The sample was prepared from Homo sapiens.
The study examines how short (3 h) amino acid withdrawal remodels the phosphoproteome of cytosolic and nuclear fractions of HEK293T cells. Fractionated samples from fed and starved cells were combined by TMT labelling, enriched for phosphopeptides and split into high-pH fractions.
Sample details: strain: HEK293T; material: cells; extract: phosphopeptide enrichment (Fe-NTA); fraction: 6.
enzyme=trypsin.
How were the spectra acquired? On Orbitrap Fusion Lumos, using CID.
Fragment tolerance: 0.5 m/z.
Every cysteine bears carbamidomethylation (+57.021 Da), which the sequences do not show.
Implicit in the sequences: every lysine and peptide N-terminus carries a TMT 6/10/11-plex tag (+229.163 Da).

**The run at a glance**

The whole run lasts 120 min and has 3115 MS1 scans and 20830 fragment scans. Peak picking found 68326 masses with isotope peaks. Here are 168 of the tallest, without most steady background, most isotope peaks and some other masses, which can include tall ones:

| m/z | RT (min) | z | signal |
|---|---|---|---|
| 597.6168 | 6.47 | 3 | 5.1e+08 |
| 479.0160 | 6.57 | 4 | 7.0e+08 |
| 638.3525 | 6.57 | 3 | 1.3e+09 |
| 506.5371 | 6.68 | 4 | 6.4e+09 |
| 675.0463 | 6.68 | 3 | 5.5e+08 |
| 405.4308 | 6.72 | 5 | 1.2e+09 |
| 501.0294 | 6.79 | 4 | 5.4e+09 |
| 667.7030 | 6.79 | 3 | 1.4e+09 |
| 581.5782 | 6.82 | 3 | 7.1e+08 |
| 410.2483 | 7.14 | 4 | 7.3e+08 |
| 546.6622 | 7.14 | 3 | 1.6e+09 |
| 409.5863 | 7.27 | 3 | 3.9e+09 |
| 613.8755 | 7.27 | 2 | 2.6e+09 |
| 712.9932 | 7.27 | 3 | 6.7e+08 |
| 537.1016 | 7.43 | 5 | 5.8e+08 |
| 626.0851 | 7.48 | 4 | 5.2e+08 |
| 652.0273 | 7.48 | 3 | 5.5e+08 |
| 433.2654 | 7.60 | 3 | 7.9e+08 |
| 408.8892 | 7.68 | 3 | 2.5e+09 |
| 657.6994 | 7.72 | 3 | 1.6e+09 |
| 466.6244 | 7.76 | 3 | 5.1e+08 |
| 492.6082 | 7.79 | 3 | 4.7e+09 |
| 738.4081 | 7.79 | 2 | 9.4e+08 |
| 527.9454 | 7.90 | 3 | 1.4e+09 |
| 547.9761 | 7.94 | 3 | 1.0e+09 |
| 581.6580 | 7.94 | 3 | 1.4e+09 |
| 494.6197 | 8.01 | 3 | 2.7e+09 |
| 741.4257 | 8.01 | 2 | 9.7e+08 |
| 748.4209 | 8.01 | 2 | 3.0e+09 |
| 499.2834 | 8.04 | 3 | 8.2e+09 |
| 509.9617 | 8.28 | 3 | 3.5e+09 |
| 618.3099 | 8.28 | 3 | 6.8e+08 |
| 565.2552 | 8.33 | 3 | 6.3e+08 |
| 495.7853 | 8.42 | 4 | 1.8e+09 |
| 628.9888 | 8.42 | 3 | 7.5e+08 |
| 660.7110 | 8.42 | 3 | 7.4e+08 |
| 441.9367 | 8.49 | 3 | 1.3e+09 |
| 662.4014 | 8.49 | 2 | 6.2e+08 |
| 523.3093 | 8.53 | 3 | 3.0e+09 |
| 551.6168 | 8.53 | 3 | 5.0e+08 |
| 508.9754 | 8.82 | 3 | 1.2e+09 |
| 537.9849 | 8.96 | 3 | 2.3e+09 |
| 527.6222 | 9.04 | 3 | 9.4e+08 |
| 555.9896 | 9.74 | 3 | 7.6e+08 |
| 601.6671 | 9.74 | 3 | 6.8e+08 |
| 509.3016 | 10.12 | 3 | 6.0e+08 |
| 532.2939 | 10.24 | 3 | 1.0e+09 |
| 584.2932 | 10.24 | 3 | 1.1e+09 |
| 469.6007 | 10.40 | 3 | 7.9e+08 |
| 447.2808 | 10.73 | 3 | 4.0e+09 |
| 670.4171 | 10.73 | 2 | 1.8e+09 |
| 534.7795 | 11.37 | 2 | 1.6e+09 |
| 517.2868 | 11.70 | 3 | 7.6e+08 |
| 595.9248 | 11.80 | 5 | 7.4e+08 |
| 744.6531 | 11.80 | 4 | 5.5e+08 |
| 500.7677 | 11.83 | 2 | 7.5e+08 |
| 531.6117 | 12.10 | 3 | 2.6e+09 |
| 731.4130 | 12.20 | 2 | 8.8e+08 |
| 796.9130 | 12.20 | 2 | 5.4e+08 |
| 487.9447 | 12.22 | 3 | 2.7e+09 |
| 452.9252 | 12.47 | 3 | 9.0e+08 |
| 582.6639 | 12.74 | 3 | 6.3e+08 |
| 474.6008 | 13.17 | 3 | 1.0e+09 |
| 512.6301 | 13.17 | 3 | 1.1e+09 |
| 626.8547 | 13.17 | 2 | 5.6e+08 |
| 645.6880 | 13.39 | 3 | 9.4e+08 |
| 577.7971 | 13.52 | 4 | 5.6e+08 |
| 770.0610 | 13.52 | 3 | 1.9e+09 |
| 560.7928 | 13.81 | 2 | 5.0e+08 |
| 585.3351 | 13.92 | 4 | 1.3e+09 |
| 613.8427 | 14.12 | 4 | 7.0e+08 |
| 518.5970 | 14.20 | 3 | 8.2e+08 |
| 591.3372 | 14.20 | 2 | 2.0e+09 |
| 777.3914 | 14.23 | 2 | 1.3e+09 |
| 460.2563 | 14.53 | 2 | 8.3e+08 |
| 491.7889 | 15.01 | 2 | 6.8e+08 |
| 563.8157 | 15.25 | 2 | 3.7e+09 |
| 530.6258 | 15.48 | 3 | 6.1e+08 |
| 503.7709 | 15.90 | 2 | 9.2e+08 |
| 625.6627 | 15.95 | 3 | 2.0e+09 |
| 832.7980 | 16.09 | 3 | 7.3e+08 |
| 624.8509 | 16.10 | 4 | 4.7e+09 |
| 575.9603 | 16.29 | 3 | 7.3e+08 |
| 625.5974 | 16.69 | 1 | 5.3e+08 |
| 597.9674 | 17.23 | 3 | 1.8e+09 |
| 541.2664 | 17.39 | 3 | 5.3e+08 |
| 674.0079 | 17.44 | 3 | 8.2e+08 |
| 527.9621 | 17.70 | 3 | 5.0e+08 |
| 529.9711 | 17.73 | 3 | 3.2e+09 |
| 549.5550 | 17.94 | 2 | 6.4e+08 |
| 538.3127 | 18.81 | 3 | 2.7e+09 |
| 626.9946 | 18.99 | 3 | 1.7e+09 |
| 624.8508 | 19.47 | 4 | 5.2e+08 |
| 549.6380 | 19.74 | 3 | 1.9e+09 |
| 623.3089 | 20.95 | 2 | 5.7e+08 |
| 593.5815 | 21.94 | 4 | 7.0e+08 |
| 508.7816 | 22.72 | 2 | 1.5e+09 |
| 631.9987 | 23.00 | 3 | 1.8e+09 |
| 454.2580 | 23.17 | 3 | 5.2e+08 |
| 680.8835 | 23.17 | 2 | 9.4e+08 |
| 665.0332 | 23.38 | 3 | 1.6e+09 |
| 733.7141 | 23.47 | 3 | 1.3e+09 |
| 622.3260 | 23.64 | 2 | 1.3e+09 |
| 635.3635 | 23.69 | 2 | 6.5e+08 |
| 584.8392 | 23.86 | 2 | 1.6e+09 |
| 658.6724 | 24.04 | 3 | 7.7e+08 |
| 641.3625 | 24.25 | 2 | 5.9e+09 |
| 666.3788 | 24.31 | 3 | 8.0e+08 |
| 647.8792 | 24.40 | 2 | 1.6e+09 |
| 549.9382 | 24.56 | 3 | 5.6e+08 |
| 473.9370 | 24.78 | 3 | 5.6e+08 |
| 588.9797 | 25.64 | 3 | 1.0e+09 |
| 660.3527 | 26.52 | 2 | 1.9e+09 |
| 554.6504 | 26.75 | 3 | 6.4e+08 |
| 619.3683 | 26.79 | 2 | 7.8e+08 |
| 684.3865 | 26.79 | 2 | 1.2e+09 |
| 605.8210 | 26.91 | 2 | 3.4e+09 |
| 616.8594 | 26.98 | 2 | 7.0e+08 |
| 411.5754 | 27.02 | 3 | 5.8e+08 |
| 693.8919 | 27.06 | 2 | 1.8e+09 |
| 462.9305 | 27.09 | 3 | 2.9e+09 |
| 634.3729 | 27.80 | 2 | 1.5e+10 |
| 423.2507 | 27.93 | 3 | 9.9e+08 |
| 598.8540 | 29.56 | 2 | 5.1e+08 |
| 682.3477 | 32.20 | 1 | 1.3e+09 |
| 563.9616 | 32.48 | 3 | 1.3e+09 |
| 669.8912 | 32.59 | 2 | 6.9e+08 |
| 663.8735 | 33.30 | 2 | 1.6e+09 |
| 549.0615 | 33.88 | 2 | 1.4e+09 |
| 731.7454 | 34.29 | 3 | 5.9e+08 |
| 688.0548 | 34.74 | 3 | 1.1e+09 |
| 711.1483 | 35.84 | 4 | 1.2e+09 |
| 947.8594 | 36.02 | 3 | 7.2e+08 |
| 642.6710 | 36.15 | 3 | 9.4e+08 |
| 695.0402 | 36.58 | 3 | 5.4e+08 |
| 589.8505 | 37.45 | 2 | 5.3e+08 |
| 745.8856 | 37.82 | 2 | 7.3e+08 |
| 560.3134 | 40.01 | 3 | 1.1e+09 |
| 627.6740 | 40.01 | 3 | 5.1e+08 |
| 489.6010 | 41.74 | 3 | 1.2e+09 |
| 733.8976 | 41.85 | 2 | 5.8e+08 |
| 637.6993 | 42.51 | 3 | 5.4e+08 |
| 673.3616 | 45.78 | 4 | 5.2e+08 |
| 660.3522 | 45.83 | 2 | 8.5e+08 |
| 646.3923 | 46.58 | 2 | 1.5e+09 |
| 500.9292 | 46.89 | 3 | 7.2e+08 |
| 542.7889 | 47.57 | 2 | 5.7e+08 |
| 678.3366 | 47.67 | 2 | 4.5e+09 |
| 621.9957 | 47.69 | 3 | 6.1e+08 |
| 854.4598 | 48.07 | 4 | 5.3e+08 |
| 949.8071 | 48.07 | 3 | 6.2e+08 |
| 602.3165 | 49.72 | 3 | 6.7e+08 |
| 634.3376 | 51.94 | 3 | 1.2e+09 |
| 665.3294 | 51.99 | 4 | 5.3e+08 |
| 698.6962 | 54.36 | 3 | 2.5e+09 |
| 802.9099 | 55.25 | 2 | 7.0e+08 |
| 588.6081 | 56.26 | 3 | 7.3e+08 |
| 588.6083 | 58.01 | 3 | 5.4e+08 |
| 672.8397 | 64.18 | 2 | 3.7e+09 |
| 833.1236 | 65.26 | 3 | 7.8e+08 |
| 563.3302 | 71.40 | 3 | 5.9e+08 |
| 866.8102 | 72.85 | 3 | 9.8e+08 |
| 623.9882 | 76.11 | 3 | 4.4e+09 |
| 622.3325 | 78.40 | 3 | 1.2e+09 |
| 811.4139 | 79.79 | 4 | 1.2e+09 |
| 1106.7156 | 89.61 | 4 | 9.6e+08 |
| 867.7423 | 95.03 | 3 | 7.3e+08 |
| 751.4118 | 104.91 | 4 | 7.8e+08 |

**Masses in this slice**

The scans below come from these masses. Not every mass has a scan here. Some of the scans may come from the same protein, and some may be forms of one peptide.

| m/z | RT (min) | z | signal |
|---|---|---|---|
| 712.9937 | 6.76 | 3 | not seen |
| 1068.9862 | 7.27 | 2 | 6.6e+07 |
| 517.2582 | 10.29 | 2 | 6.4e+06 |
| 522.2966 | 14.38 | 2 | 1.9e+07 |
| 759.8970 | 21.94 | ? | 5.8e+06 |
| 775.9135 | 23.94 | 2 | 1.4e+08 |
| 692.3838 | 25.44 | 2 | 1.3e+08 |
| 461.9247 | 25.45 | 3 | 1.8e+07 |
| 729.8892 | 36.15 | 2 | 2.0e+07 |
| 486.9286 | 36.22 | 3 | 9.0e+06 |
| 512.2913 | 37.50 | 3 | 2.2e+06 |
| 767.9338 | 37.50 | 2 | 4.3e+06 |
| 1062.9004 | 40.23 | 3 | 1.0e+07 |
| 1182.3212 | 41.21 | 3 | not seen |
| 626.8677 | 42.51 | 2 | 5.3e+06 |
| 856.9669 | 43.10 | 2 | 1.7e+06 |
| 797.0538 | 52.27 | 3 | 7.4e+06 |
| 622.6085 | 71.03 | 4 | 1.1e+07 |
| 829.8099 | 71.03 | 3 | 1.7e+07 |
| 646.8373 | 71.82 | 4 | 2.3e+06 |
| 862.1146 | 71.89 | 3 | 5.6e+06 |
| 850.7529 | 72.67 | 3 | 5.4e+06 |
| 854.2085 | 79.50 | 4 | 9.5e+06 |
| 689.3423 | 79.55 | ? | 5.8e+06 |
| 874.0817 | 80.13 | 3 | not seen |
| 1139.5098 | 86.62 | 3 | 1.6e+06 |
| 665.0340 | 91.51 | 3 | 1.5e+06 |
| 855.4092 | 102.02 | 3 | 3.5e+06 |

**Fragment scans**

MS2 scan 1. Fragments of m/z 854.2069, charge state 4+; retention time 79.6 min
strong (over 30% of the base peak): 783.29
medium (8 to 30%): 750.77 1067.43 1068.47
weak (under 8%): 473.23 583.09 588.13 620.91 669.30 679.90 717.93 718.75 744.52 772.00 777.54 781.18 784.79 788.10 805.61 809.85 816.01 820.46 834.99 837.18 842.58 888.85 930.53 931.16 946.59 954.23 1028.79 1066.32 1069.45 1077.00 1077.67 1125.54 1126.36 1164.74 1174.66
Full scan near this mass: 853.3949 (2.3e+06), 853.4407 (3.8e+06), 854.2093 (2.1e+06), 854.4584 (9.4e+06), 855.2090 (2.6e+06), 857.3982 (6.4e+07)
Putative peptide: ETYTDDLPPPPVPPPAIKS[+79.9663]PTAQSK
Reliability: 0.50
Could also be: ETYTDDLPPPPVPPPAIKSPTAQS[+79.9663]K 0.25; ETYTDDLPPPPVPPPAIKSPT[+79.9663]AQSK 0.15
Same sequence; the site is what is uncertain.
From: Roundabout homolog 1 (ROBO1, Q9Y6N7)
Peaks accounted for under the best match:
783.29	y18(3+)
1067.43	b7
750.77	y17(3+) or y18-H3PO4(3+)
1068.47	b7 13C
620.91	y13(3+)
718.75	y16(3+)
930.53	y13(2+)

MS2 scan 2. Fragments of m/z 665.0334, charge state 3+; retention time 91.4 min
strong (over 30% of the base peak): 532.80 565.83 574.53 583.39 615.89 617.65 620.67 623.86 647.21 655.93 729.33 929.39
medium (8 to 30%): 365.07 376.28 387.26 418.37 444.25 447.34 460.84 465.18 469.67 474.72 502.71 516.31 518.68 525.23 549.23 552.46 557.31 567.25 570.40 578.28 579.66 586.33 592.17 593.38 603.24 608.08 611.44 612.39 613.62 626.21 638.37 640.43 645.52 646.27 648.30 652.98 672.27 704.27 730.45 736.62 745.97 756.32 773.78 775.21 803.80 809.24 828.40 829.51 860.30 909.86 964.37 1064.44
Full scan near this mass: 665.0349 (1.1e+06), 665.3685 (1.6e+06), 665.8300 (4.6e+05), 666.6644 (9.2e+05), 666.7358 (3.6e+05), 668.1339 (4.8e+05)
Putative peptide: TALATS[+79.9663]PITVGDLGIVR
Reliability: 0.75
Could also be: TALAT[+79.9663]SPITVGDLGIVR 0.25
Same sequence; the site is what is uncertain.
From: Probable splicing factor YJU2B (YJU2B, P13994)
Peaks accounted for under the best match:
623.86	b10-H2O(2+)
729.33	y7
929.39	y9
583.39	b9(2+)
532.80	b8(2+)
828.40	y8
570.40	y11(2+)
803.80	b14(2+)
586.33	b4
444.25	y4
557.31	y5
909.86	b16(2+)
730.45	y7 13C
672.27	y6
756.32	b6-H3PO4
387.26	y3
465.18	y9(2+)
829.51	y8 13C
1064.44	b8
704.27	y13(2+)

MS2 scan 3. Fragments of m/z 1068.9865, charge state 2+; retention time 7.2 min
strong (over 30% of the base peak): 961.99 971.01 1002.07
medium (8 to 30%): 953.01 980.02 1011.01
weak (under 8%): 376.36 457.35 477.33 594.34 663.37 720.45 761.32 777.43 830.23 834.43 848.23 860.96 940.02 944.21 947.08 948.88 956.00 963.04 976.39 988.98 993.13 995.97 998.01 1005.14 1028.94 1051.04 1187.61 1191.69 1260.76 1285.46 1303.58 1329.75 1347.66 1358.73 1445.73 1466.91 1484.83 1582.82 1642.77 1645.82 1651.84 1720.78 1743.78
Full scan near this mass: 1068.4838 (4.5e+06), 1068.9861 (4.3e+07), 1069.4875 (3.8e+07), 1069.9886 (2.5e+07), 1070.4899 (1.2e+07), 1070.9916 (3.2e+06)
Putative peptide: ASS[+79.9663]HSS[+79.9663]QTQGGGSVTK
Reliability: 0.50
Could also be: AS[+79.9663]SHSS[+79.9663]QTQGGGSVTK 0.20; ASS[+79.9663]HS[+79.9663]SQTQGGGSVTK 0.10; AS[+79.9663]SHS[+79.9663]SQTQGGGSVTK 0.05
Same sequence; the site is what is uncertain.
From: Prelamin-A/C (LMNA, P02545)
Peaks accounted for under the best match:
834.43	y7
594.34	b4-H3PO4
1191.69	y10
477.33	y2
376.36	y1
777.43	y6
976.39	b7-H3PO4
457.35	b3-H3PO4
1260.76	y11-H3PO4
720.45	y5
1651.84	y14-H3PO4
1347.66	y12-H3PO4
1484.83	y13-H3PO4

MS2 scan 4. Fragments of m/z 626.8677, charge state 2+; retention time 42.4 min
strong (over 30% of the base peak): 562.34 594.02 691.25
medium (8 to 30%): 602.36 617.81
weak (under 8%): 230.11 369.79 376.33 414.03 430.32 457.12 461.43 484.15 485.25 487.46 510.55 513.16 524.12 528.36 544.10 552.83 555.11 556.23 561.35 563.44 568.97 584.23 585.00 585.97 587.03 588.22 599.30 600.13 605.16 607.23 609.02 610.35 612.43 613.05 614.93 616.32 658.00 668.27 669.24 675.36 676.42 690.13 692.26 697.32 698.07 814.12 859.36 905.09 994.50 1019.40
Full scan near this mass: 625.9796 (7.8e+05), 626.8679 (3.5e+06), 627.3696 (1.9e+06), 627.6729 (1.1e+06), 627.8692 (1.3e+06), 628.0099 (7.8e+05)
Putative peptide: not identified

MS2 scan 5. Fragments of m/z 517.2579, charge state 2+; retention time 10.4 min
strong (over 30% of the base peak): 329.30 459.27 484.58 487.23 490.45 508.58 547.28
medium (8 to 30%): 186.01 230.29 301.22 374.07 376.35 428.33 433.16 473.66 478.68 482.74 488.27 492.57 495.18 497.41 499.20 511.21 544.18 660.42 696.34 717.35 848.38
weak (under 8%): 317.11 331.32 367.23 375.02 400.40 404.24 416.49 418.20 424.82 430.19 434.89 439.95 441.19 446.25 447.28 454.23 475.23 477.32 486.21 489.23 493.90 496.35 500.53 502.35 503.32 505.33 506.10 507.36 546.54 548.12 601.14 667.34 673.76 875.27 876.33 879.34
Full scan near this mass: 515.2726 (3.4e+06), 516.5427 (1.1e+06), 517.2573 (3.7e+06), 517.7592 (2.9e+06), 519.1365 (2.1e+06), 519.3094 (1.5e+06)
Putative peptide: no reliable match

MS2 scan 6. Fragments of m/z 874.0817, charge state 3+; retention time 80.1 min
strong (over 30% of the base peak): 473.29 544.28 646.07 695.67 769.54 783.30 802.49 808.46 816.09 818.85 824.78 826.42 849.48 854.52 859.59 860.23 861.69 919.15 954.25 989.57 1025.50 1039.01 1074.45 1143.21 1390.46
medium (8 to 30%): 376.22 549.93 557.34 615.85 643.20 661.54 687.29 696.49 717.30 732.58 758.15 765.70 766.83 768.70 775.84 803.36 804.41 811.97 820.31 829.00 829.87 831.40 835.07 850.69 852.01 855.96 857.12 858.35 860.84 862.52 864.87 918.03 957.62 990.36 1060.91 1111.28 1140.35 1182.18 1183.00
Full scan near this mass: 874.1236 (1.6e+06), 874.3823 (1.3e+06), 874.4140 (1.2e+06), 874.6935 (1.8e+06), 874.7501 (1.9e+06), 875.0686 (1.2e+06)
Putative peptide: APDMSSS[+79.9663]EEFPSFGAQVAPK
Reliability: 0.40
Could also be: APDMS[+79.9663]SSEEFPSFGAQVAPK 0.30; APDMSS[+79.9663]SEEFPSFGAQVAPK 0.20
Same sequence; the site is what is uncertain.
From: Vigilin (HDLBP, Q00341)
Peaks accounted for under the best match:
1039.01	b17(2+)
818.85	y13(2+)
473.29	y2
1074.45	b18(2+)
1025.50	b18-H3PO4(2+)
544.28	y3
1390.46	b10
861.69	b13(2+)
695.67	b10(2+)
989.57	b16(2+)
615.85	y10(2+)
376.22	y1
643.20	y4

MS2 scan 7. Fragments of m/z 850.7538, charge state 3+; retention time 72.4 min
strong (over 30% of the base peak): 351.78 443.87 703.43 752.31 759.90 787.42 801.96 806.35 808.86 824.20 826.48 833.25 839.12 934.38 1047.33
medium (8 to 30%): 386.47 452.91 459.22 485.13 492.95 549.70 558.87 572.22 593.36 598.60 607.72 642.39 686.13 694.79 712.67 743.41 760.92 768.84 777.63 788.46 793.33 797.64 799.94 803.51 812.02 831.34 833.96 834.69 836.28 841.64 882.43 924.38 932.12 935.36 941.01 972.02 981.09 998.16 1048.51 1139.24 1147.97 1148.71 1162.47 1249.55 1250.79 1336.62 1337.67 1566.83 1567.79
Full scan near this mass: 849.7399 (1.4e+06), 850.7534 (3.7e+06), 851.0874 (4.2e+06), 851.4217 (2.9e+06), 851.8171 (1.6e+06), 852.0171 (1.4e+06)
Putative peptide: KDS[+79.9663]DTESSDLFTNLNLGR
Reliability: 0.95
From: Zinc finger protein 330 (ZNF330, Q9Y3S2)
Peaks accounted for:
443.87	b4-H3PO4(2+)
703.43	b9-H3PO4(2+)
1047.33	y9
752.31	b9(2+)
787.42	y7
808.86	b10(2+)
759.90	b10-H3PO4(2+)
351.78	b2(2+)
934.38	y8
833.25	b11-H3PO4(2+)
1048.51	y9 13C
492.95	b4(2+)
799.94	b10-H2O(2+)
386.47	b3-H3PO4(2+)
686.13	y6
558.87	b6-H3PO4(2+)
841.64	y15(2+)
1566.83	y14
694.79	b8(2+)
788.46	y7 13C
935.36	y8 13C
1567.79	y14 13C
882.43	b11(2+)
1336.62	y12
1337.67	y12 13C
1249.55	y11
941.01	b13-H3PO4(2+)
1162.47	y10
459.22	y4
743.41	b9-H2O(2+)
607.72	b6(2+)
572.22	y5

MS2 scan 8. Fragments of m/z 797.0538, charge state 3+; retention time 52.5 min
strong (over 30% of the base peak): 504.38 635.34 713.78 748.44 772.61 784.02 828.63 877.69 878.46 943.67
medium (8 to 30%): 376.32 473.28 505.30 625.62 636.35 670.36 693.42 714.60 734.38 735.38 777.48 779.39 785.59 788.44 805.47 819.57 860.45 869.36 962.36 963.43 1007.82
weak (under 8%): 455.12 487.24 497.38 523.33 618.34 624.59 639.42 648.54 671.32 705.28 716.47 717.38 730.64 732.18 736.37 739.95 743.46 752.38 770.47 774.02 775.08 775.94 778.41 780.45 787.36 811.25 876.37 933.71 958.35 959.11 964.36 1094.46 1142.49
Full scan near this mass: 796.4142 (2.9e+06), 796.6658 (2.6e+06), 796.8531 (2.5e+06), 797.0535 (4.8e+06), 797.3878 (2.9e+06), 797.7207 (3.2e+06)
Putative peptide: PTS[+79.9663]PVSTDSNMSAAVMQK
Reliability: 0.80
Could also be: PT[+79.9663]SPVSTDSNMSAAVMQK 0.10
Same sequence; the site is what is uncertain.
From: Roundabout homolog 1 (ROBO1, Q9Y6N7)
Peaks accounted for under the best match:
828.63	b14(2+)
635.34	y3
877.69	b15(2+)
748.44	b12-H2O(2+)
784.02	b13-H2O(2+)
504.38	y2
713.78	b11(2+)
943.67	b16(2+)
734.38	y4
376.32	y1
860.45	b6-H2O
819.57	b14-H2O(2+)
1007.82	b17(2+)
779.39	b14-H3PO4(2+)
805.47	y5
963.43	y7
735.38	y4 13C
636.35	y3 13C
693.42	b5-H3PO4
505.30	y2 13C
788.44	y5-NH3
497.38	b3-H3PO4
876.37	y6
964.36	y7 13C
618.34	y3-NH3
716.47	y4-H2O
717.38	y4-NH3

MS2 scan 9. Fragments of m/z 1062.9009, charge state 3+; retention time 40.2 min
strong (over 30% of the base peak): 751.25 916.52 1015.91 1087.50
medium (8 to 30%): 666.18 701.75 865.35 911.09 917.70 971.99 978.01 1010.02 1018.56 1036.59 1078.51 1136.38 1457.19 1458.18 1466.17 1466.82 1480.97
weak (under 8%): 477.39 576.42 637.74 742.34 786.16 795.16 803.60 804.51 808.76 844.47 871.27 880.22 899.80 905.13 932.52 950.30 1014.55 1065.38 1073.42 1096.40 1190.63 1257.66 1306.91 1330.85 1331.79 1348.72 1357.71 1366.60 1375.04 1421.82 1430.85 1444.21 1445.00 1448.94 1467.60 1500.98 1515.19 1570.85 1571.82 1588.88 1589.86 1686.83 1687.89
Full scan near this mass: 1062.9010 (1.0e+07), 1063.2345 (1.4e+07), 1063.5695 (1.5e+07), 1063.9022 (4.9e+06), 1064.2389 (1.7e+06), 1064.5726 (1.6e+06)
Putative peptide: ESKEEETS[+79.9663]IDVAGKPNEVTK
Reliability: 0.70
Could also be: ESKEEET[+79.9663]SIDVAGKPNEVTK 0.30
Same sequence; the site is what is uncertain.
From: Monocarboxylate transporter 1 (SLC16A1, P53985)
Peaks accounted for under the best match:
751.25	y10(2+)
916.52	y6
1087.50	b14-H3PO4(2+)
917.70	y6 13C
666.18	y8(2+)
701.75	y9(2+)
1136.38	b14(2+)
865.35	y12(2+)
911.09	y19-H3PO4(3+)
1588.88	b10-H3PO4
950.30	y14-H3PO4(2+)
808.76	y11(2+)
795.16	b10-H3PO4(2+)
1589.86	b10-H3PO4 13C
1190.63	b6
1306.91	b18-H3PO4(2+)
932.52	b4
576.42	y3
844.47	b11-H3PO4(2+)
1687.89	b11-H3PO4
880.22	b12-H3PO4(2+)
477.39	y2
1330.85	y8
1500.98	y10
1014.55	y15-H3PO4(2+)
1331.79	y8 13C
1686.83	b10
803.60	b3

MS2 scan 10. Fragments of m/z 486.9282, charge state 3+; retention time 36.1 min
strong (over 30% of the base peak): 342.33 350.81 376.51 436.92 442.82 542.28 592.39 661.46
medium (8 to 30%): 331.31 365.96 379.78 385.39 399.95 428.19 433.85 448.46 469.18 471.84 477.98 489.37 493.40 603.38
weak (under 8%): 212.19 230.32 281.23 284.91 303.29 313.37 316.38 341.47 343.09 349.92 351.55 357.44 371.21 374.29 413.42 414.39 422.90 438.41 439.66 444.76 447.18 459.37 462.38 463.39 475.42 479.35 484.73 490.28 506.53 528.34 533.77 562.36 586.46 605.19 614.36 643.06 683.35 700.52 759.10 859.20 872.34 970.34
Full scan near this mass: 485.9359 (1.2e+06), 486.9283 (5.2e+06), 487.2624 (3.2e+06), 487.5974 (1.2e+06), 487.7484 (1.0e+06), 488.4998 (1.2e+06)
Putative peptide: TFNS[+79.9663]PNLK
Reliability: 0.99
From: Roundabout homolog 1 (ROBO1, Q9Y6N7)
Peaks accounted for:
376.51	y1
436.92	b6-H3PO4(2+)
350.81	y4(2+)
661.46	b4-H3PO4
542.28	b7(2+)
592.39	b3
331.31	b1 or b4-H3PO4(2+)
493.40	b7-H3PO4(2+)
489.37	y2
385.39	y5-H3PO4(2+)
603.38	y3
379.78	b5-H3PO4(2+)
586.46	y3-NH3
700.52	y4
970.34	b6
490.28	y2 13C
303.29	a1

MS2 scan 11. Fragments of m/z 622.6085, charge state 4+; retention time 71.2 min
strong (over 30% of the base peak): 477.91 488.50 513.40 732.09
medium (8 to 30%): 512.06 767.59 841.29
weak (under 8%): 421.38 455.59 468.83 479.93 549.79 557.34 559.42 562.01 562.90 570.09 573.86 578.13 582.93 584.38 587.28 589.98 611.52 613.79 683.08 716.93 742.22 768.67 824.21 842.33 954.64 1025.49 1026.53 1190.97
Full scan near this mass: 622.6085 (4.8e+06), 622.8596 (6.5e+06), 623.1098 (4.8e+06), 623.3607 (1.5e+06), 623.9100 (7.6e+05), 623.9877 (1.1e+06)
Putative peptide: PQDGDVIAPLIT[+79.9663]PQKK
Reliability: 0.99
From: Deoxynucleoside triphosphate triphosphohydrolase SAMHD1 (SAMHD1, Q9Y3Z3)
Peaks accounted for:
732.09	y8(2+)
488.50	y8(3+)
477.91	b7(2+)
513.40	b8(2+)
512.06	y9(3+)
767.59	y9(2+)
841.29	b6
1025.49	b8
479.93	y4(2+)
549.79	y10(3+)
954.64	b7
842.33	b6 13C
578.13	y6-H3PO4(2+)
683.08	y8-H3PO4(2+)
570.09	b3
742.22	b5
562.01	b9(2+)
1026.53	b8 13C

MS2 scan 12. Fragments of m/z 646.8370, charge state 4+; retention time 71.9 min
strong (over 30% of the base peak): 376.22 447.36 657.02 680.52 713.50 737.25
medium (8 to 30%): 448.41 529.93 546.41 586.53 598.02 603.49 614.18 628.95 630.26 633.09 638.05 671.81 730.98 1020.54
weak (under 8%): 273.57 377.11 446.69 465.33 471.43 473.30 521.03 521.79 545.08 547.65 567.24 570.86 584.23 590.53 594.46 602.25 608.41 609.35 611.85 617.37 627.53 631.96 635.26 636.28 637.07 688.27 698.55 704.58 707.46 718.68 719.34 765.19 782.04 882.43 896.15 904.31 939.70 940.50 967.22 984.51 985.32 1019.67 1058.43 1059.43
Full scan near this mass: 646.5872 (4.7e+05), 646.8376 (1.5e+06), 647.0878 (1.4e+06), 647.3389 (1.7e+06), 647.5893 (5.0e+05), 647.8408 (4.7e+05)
Putative peptide: GAILSEEELAAM[+15.9949]S[+79.9663]PTAAAVAK
Reliability: 0.80
Could also be: GAILSEEELAAM[+15.9949]SPT[+79.9663]AAAVAK 0.15
Same sequence; the site is what is uncertain.
From: Nucleoprotein TPR (TPR, P12270)
Peaks accounted for under the best match:
447.36	y2
376.22	y1
586.53	b9(2+)
546.41	y3
529.93	b8(2+)
671.81	y11(2+)
730.98	b12(2+)
448.41	y2 13C
707.46	y12(2+)
377.11	y1 13C
617.37	y4
471.43	b3

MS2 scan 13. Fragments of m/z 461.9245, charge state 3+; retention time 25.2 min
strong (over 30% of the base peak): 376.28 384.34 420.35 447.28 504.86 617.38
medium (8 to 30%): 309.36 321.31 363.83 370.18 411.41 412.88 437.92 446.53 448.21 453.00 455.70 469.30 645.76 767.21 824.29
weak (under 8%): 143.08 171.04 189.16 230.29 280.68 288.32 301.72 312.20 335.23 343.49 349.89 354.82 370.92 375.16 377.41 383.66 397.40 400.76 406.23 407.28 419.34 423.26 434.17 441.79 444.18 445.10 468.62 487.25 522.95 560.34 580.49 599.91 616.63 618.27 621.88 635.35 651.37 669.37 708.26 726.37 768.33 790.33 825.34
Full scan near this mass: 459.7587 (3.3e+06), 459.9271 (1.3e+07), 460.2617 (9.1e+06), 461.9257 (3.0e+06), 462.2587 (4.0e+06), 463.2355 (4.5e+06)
Putative peptide: SSS[+79.9663]PVGLAK
Reliability: 0.85
Could also be: S[+79.9663]SSPVGLAK 0.05; SS[+79.9663]SPVGLAK 0.05
Same sequence; the site is what is uncertain.
From: Eukaryotic translation initiation factor 4E transporter (EIF4ENIF1, Q9NRA8)
Peaks accounted for under the best match:
420.35	b7-H3PO4(2+)
447.28	y2
504.86	b8(2+)
376.28	y1
617.38	y4
384.34	b5(2+)
469.30	b7(2+)
309.36	y4(2+)
767.21	b5
412.88	b6(2+)
824.29	b6
455.70	b8-H3PO4(2+)
448.21	y2 13C
363.83	b6-H3PO4(2+)
280.68	y3(2+)
560.34	y3
377.41	y1 13C
618.27	y4 13C
768.33	b5 13C
726.37	b6-H3PO4
825.34	b6 13C
669.37	b5-H3PO4

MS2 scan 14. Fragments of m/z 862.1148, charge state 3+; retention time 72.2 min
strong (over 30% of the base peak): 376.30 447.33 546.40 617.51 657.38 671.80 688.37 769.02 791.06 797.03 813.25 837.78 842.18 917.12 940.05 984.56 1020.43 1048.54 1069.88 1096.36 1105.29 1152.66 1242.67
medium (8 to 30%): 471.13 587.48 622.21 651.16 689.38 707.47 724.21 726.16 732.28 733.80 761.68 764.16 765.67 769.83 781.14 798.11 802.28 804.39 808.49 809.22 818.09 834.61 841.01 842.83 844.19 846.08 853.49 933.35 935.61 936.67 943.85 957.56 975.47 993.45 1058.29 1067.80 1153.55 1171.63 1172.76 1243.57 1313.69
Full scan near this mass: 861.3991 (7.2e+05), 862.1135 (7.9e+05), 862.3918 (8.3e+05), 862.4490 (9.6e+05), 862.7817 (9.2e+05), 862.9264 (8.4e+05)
Putative peptide: GAILSEEELAAM[+15.9949]S[+79.9663]PTAAAVAK
Reliability: 0.98
From: Nucleoprotein TPR (TPR, P12270)
Peaks accounted for:
1020.43	b18(2+) or b19-H3PO4(2+)
984.56	b17(2+)
940.05	b16-H2O(2+)
447.33	y2
617.51	y4
688.37	y5
1069.88	b19(2+)
546.40	y3
376.30	y1
1242.67	b10
657.38	b11(2+)
1105.29	b20(2+)
671.80	y11(2+)
764.16	y13(2+)
1243.57	b10 13C
765.67	b13-H3PO4(2+)
957.56	y8
1313.69	b11
587.48	y10-H3PO4(2+)
975.47	b17-H2O(2+)
689.38	y5 13C
844.19	y15-H3PO4(2+)
707.47	y12(2+)
1171.63	b9
935.61	b17-H3PO4(2+)

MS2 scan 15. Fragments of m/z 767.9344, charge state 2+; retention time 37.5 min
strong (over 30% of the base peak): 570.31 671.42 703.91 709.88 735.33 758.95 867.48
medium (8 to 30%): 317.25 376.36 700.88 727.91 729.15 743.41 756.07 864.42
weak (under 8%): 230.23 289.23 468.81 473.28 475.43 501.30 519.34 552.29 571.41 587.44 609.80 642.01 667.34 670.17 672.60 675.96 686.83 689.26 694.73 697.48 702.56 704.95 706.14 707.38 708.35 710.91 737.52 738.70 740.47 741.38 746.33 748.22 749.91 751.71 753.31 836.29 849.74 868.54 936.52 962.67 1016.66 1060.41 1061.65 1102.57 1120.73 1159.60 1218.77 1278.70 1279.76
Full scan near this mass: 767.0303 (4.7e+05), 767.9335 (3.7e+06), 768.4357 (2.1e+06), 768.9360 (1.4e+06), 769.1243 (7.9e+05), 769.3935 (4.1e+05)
Putative peptide: SPSS[+79.9663]PVPVVK
Reliability: 0.99
From: Coiled-coil domain-containing protein 66 (CCDC66, A2RUB6)
Peaks accounted for:
867.48	y6
570.31	b4-H3PO4
671.42	y4
758.95	p-H2O(2+)
317.25	b1
376.36	y1
864.42	b6
475.43	y2
936.52	y7-H3PO4
1218.77	y9
1159.60	b9
1120.73	y9-H3PO4
868.54	y6 13C
1061.65	b9-H3PO4
501.30	b3
468.81	y7-H3PO4(2+)
1060.41	b8
667.34	b5-H3PO4
672.60	y4 13C
962.67	b8-H3PO4
289.23	a1
571.41	b4-H3PO4 13C
1016.66	y7-H2O
473.28	a3

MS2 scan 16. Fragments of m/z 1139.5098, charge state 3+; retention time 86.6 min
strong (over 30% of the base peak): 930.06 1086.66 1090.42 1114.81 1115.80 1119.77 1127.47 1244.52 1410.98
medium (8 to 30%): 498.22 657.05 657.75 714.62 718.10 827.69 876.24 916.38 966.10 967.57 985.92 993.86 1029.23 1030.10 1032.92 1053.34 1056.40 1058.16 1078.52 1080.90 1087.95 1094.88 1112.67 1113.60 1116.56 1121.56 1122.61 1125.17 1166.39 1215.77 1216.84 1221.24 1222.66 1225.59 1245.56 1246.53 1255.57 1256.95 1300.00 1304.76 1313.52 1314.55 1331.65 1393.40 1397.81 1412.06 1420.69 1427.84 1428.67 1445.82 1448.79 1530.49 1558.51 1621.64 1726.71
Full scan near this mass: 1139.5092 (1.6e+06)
Putative peptide: TS[+79.9663]QQNVYNPSEGSTWNPFDDDNFSK picked at isotope +1
Reliability: 0.40
Could also be: T[+79.9663]SQQNVYNPSEGSTWNPFDDDNFSK picked at isotope +1 0.05; another sequence or form 0.55
Same sequence; the site is what is uncertain.
From: AP2-associated protein kinase 1 (AAK1, Q2M2I8), if the peptide is right
Peaks accounted for under the best match:
1086.66	y17(2+)
1244.52	b8
930.06	y14(2+)
1125.17	b18-H3PO4(2+)
714.62	y10(2+)
967.57	b6
1245.56	b8 13C
1216.84	y8 or y19-NH3(2+)
1113.60	b7-NH3
1428.67	b10
1427.84	y10
1313.52	y9
1314.55	y9 13C
498.22	b2
1222.66	b19-H2O(2+)
1331.65	y21(2+)

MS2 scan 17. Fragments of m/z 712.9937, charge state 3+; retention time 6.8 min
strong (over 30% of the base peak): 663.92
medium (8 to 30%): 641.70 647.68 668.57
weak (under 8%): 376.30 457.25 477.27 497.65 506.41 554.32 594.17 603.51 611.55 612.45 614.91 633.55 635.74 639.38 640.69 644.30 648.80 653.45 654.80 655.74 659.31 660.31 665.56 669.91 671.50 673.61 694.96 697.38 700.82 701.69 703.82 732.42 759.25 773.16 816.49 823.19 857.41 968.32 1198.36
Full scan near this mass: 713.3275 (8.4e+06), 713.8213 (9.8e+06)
Putative peptide: ASSHS[+79.9663]SQTQGGGS[+79.9663]VTK
Reliability: 0.25
Could also be: ASSHSS[+79.9663]QTQGGGS[+79.9663]VTK 0.20; AS[+79.9663]SHSSQTQGGGS[+79.9663]VTK 0.15; ASS[+79.9663]HSSQTQGGGS[+79.9663]VTK 0.15; another sequence or form 0.25
Same sequence; the site is what is uncertain.
From: Prelamin-A/C (LMNA, P02545), if the peptide is right
Peaks accounted for under the best match:
640.69	b10(2+)
816.49	y7-H3PO4
732.42	b13-H3PO4(2+)
477.27	y2

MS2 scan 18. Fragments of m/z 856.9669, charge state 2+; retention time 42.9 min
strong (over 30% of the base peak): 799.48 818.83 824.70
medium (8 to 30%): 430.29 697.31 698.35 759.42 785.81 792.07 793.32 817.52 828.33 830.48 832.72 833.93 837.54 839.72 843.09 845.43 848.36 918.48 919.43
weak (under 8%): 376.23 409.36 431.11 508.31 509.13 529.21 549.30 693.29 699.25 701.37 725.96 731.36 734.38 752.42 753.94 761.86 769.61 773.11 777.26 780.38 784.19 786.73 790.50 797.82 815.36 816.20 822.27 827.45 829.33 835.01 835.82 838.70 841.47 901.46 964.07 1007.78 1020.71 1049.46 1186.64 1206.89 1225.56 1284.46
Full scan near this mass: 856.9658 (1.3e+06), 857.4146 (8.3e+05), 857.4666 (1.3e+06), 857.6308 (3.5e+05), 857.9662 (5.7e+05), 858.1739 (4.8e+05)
Putative peptide: TVPST[+79.9663]PTLVVPHR
Reliability: 0.60
Could also be: TVPS[+79.9663]TPTLVVPHR 0.25; another sequence or form 0.15
Same sequence; the site is what is uncertain.
From: Nucleoprotein TPR (TPR, P12270)
Peaks accounted for under the best match:
697.31	b5-H3PO4
918.48	y8
430.29	b2
901.46	y8-NH3
1186.64	y10
508.31	y4
409.36	y3
1206.89	b10-H3PO4
777.26	b5-H2O

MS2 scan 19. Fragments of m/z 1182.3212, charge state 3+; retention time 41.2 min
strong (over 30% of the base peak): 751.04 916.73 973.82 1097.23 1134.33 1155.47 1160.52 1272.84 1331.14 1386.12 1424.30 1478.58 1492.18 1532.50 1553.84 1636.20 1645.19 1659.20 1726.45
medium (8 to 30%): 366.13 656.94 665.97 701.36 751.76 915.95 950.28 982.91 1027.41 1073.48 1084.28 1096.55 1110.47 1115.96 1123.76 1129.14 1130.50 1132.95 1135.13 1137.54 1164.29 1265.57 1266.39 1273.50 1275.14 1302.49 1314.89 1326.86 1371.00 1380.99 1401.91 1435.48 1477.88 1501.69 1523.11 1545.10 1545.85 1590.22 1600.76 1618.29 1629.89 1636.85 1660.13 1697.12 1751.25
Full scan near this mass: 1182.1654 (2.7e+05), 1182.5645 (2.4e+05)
Putative peptide: KESKEEETS[+79.9663]IDVAGKPNEVTK picked at isotope +1
Reliability: 0.50
Could also be: KESKEEET[+79.9663]SIDVAGKPNEVTK picked at isotope +1 0.25; KES[+79.9663]KEEETSIDVAGKPNEVTK picked at isotope +1 0.20
Same sequence; the site is what is uncertain.
From: Monocarboxylate transporter 1 (SLC16A1, P53985)
Peaks accounted for under the best match:
916.73	y6
973.82	b11-H3PO4(2+)
1272.84	b5-NH3
751.04	y10(2+)
1331.14	y8
1132.95	a4
950.28	y14-H3PO4(2+)
1401.91	y9
665.97	y8(2+)

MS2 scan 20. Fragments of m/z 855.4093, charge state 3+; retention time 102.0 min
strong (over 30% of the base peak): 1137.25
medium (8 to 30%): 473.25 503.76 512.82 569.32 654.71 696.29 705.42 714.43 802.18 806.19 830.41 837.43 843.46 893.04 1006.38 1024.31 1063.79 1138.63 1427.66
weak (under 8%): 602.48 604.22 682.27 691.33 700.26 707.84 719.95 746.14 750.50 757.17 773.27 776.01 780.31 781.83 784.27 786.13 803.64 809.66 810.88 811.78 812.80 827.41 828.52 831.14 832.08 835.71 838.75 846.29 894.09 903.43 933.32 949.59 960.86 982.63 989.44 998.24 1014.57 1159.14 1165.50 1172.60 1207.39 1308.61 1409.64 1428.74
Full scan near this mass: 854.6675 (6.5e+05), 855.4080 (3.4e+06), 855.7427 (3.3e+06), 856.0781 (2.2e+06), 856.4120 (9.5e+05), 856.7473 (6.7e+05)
Putative peptide: LGGS[+79.9663]AESLIPGFQSTQGDAFATT
Reliability: 0.35
Could also be: LGGSAES[+79.9663]LIPGFQSTQGDAFATT 0.25; another sequence or form 0.40
Same sequence; the site is what is uncertain.
From: AP2-associated protein kinase 1 (AAK1, Q2M2I8), if the peptide is right
Peaks accounted for under the best match:
1137.25	b20(2+) or b9
1063.79	b19(2+)
1427.66	y14
1024.31	b8
1006.38	b8-H2O
806.19	b6-H2O
893.04	b16-H3PO4(2+)
512.82	b8(2+)
1172.60	b21(2+)
719.95	b12(2+)
1428.74	y14 13C
682.27	y7
1014.57	b19-H3PO4(2+)
998.24	y10

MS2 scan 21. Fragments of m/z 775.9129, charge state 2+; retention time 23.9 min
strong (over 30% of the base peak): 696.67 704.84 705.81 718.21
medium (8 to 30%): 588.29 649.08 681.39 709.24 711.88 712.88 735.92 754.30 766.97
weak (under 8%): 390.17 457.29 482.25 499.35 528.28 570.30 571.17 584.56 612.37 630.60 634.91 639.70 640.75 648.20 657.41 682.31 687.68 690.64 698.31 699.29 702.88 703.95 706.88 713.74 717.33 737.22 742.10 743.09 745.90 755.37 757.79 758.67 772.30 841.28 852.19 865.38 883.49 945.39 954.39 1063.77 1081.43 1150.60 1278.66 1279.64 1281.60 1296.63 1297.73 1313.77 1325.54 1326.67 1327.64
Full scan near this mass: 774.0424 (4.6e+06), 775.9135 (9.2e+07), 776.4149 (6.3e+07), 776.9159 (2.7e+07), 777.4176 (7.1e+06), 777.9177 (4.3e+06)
Putative peptide: LRLSPS[+79.9663]PTSQR
Reliability: 0.65
Could also be: LRLSPSPT[+79.9663]SQR 0.15; LRLSPSPTS[+79.9663]QR 0.10
Same sequence; the site is what is uncertain.
From: Prelamin-A/C (LMNA, P02545)
Peaks accounted for under the best match:
681.39	b4-H2O
766.97	p-H2O(2+)
754.30	y7-H3PO4
588.29	y5
699.29	b4
954.39	y9-H3PO4
865.38	b6-H3PO4
499.35	b2
841.28	y8-H3PO4
1278.66	b10-H3PO4
612.37	b3
945.39	b6-H2O
1150.60	b9-H3PO4
737.22	y6-H2O
657.41	y6-H3PO4
584.56	a3
1279.64	b10-H3PO4 13C
390.17	y3

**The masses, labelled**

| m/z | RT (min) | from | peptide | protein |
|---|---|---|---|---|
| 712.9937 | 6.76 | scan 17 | ASSHS[+79.9663]SQTQGGGS[+79.9663]VTK (only a guess) | LMNA, if the peptide is right |
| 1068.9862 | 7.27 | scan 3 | ASS[+79.9663]HSS[+79.9663]QTQGGGSVTK (site uncertain) | LMNA |
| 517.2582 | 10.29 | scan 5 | not assigned | - |
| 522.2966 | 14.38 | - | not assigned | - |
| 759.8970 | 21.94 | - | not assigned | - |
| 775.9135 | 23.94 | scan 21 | LRLSPS[+79.9663]PTSQR (site uncertain) | LMNA |
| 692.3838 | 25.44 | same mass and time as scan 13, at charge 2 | SSS[+79.9663]PVGLAK (site uncertain) | EIF4ENIF1 |
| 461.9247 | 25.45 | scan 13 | SSS[+79.9663]PVGLAK (site uncertain) | EIF4ENIF1 |
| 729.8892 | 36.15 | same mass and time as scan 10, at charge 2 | TFNS[+79.9663]PNLK | ROBO1 |
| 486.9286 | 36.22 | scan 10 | TFNS[+79.9663]PNLK | ROBO1 |
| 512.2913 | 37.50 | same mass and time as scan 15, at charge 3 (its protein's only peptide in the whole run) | SPSS[+79.9663]PVPVVK | CCDC66 (rests on one peptide) |
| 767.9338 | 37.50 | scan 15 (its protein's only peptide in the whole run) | SPSS[+79.9663]PVPVVK | CCDC66 (rests on one peptide) |
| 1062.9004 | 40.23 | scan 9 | ESKEEETS[+79.9663]IDVAGKPNEVTK (site uncertain) | SLC16A1 |
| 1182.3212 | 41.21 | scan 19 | KESKEEETS[+79.9663]IDVAGKPNEVTK picked at isotope +1 (site uncertain) | SLC16A1 |
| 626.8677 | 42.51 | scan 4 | not assigned | - |
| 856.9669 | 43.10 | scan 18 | TVPST[+79.9663]PTLVVPHR (site uncertain) | TPR |
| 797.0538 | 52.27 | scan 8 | PTS[+79.9663]PVSTDSNMSAAVMQK (site uncertain) | ROBO1 |
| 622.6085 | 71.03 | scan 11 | PQDGDVIAPLIT[+79.9663]PQKK | SAMHD1 |
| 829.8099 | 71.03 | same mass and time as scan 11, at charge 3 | PQDGDVIAPLIT[+79.9663]PQKK | SAMHD1 |
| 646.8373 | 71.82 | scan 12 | GAILSEEELAAM[+15.9949]S[+79.9663]PTAAAVAK (site uncertain) | TPR |
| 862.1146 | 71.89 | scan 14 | GAILSEEELAAM[+15.9949]S[+79.9663]PTAAAVAK | TPR |
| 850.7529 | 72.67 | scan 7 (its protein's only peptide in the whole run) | KDS[+79.9663]DTESSDLFTNLNLGR | ZNF330 (rests on one peptide) |
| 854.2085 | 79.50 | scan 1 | ETYTDDLPPPPVPPPAIKS[+79.9663]PTAQSK (site uncertain) | ROBO1 |
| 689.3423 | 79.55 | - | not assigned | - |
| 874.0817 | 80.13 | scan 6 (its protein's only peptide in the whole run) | APDMSSS[+79.9663]EEFPSFGAQVAPK (site uncertain) | HDLBP (rests on one peptide) |
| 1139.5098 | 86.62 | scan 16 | TS[+79.9663]QQNVYNPSEGSTWNPFDDDNFSK picked at isotope +1 (only a guess) | AAK1, if the peptide is right |
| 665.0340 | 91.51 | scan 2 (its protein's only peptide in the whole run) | TALATS[+79.9663]PITVGDLGIVR (site uncertain) | YJU2B (rests on one peptide) |
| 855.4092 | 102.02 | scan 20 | LGGS[+79.9663]AESLIPGFQSTQGDAFATT (only a guess) | AAK1, if the peptide is right |

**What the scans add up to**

- Scans 1, 8 and 10: 3 peptides of Roundabout homolog 1 (ROBO1, Q9Y6N7). These scans cover residues 1052-1059, 1440-1457 and 1474-1498 of its 1651 residues.
- Scans 3 and 21: 2 peptides of Prelamin-A/C (LMNA, P02545). These scans cover residues 387-397 and 402-417 of its 664 residues. Scan 17 may belong here too.
- Scans 9 and 19: 2 peptides of Monocarboxylate transporter 1 (SLC16A1, P53985). These scans cover residues 459-479 of its 500 residues.
- Scans 12, 14 and 18: 2 peptides of Nucleoprotein TPR (TPR, P12270). These scans cover residues 367-387 and 2133-2145 of its 2363 residues.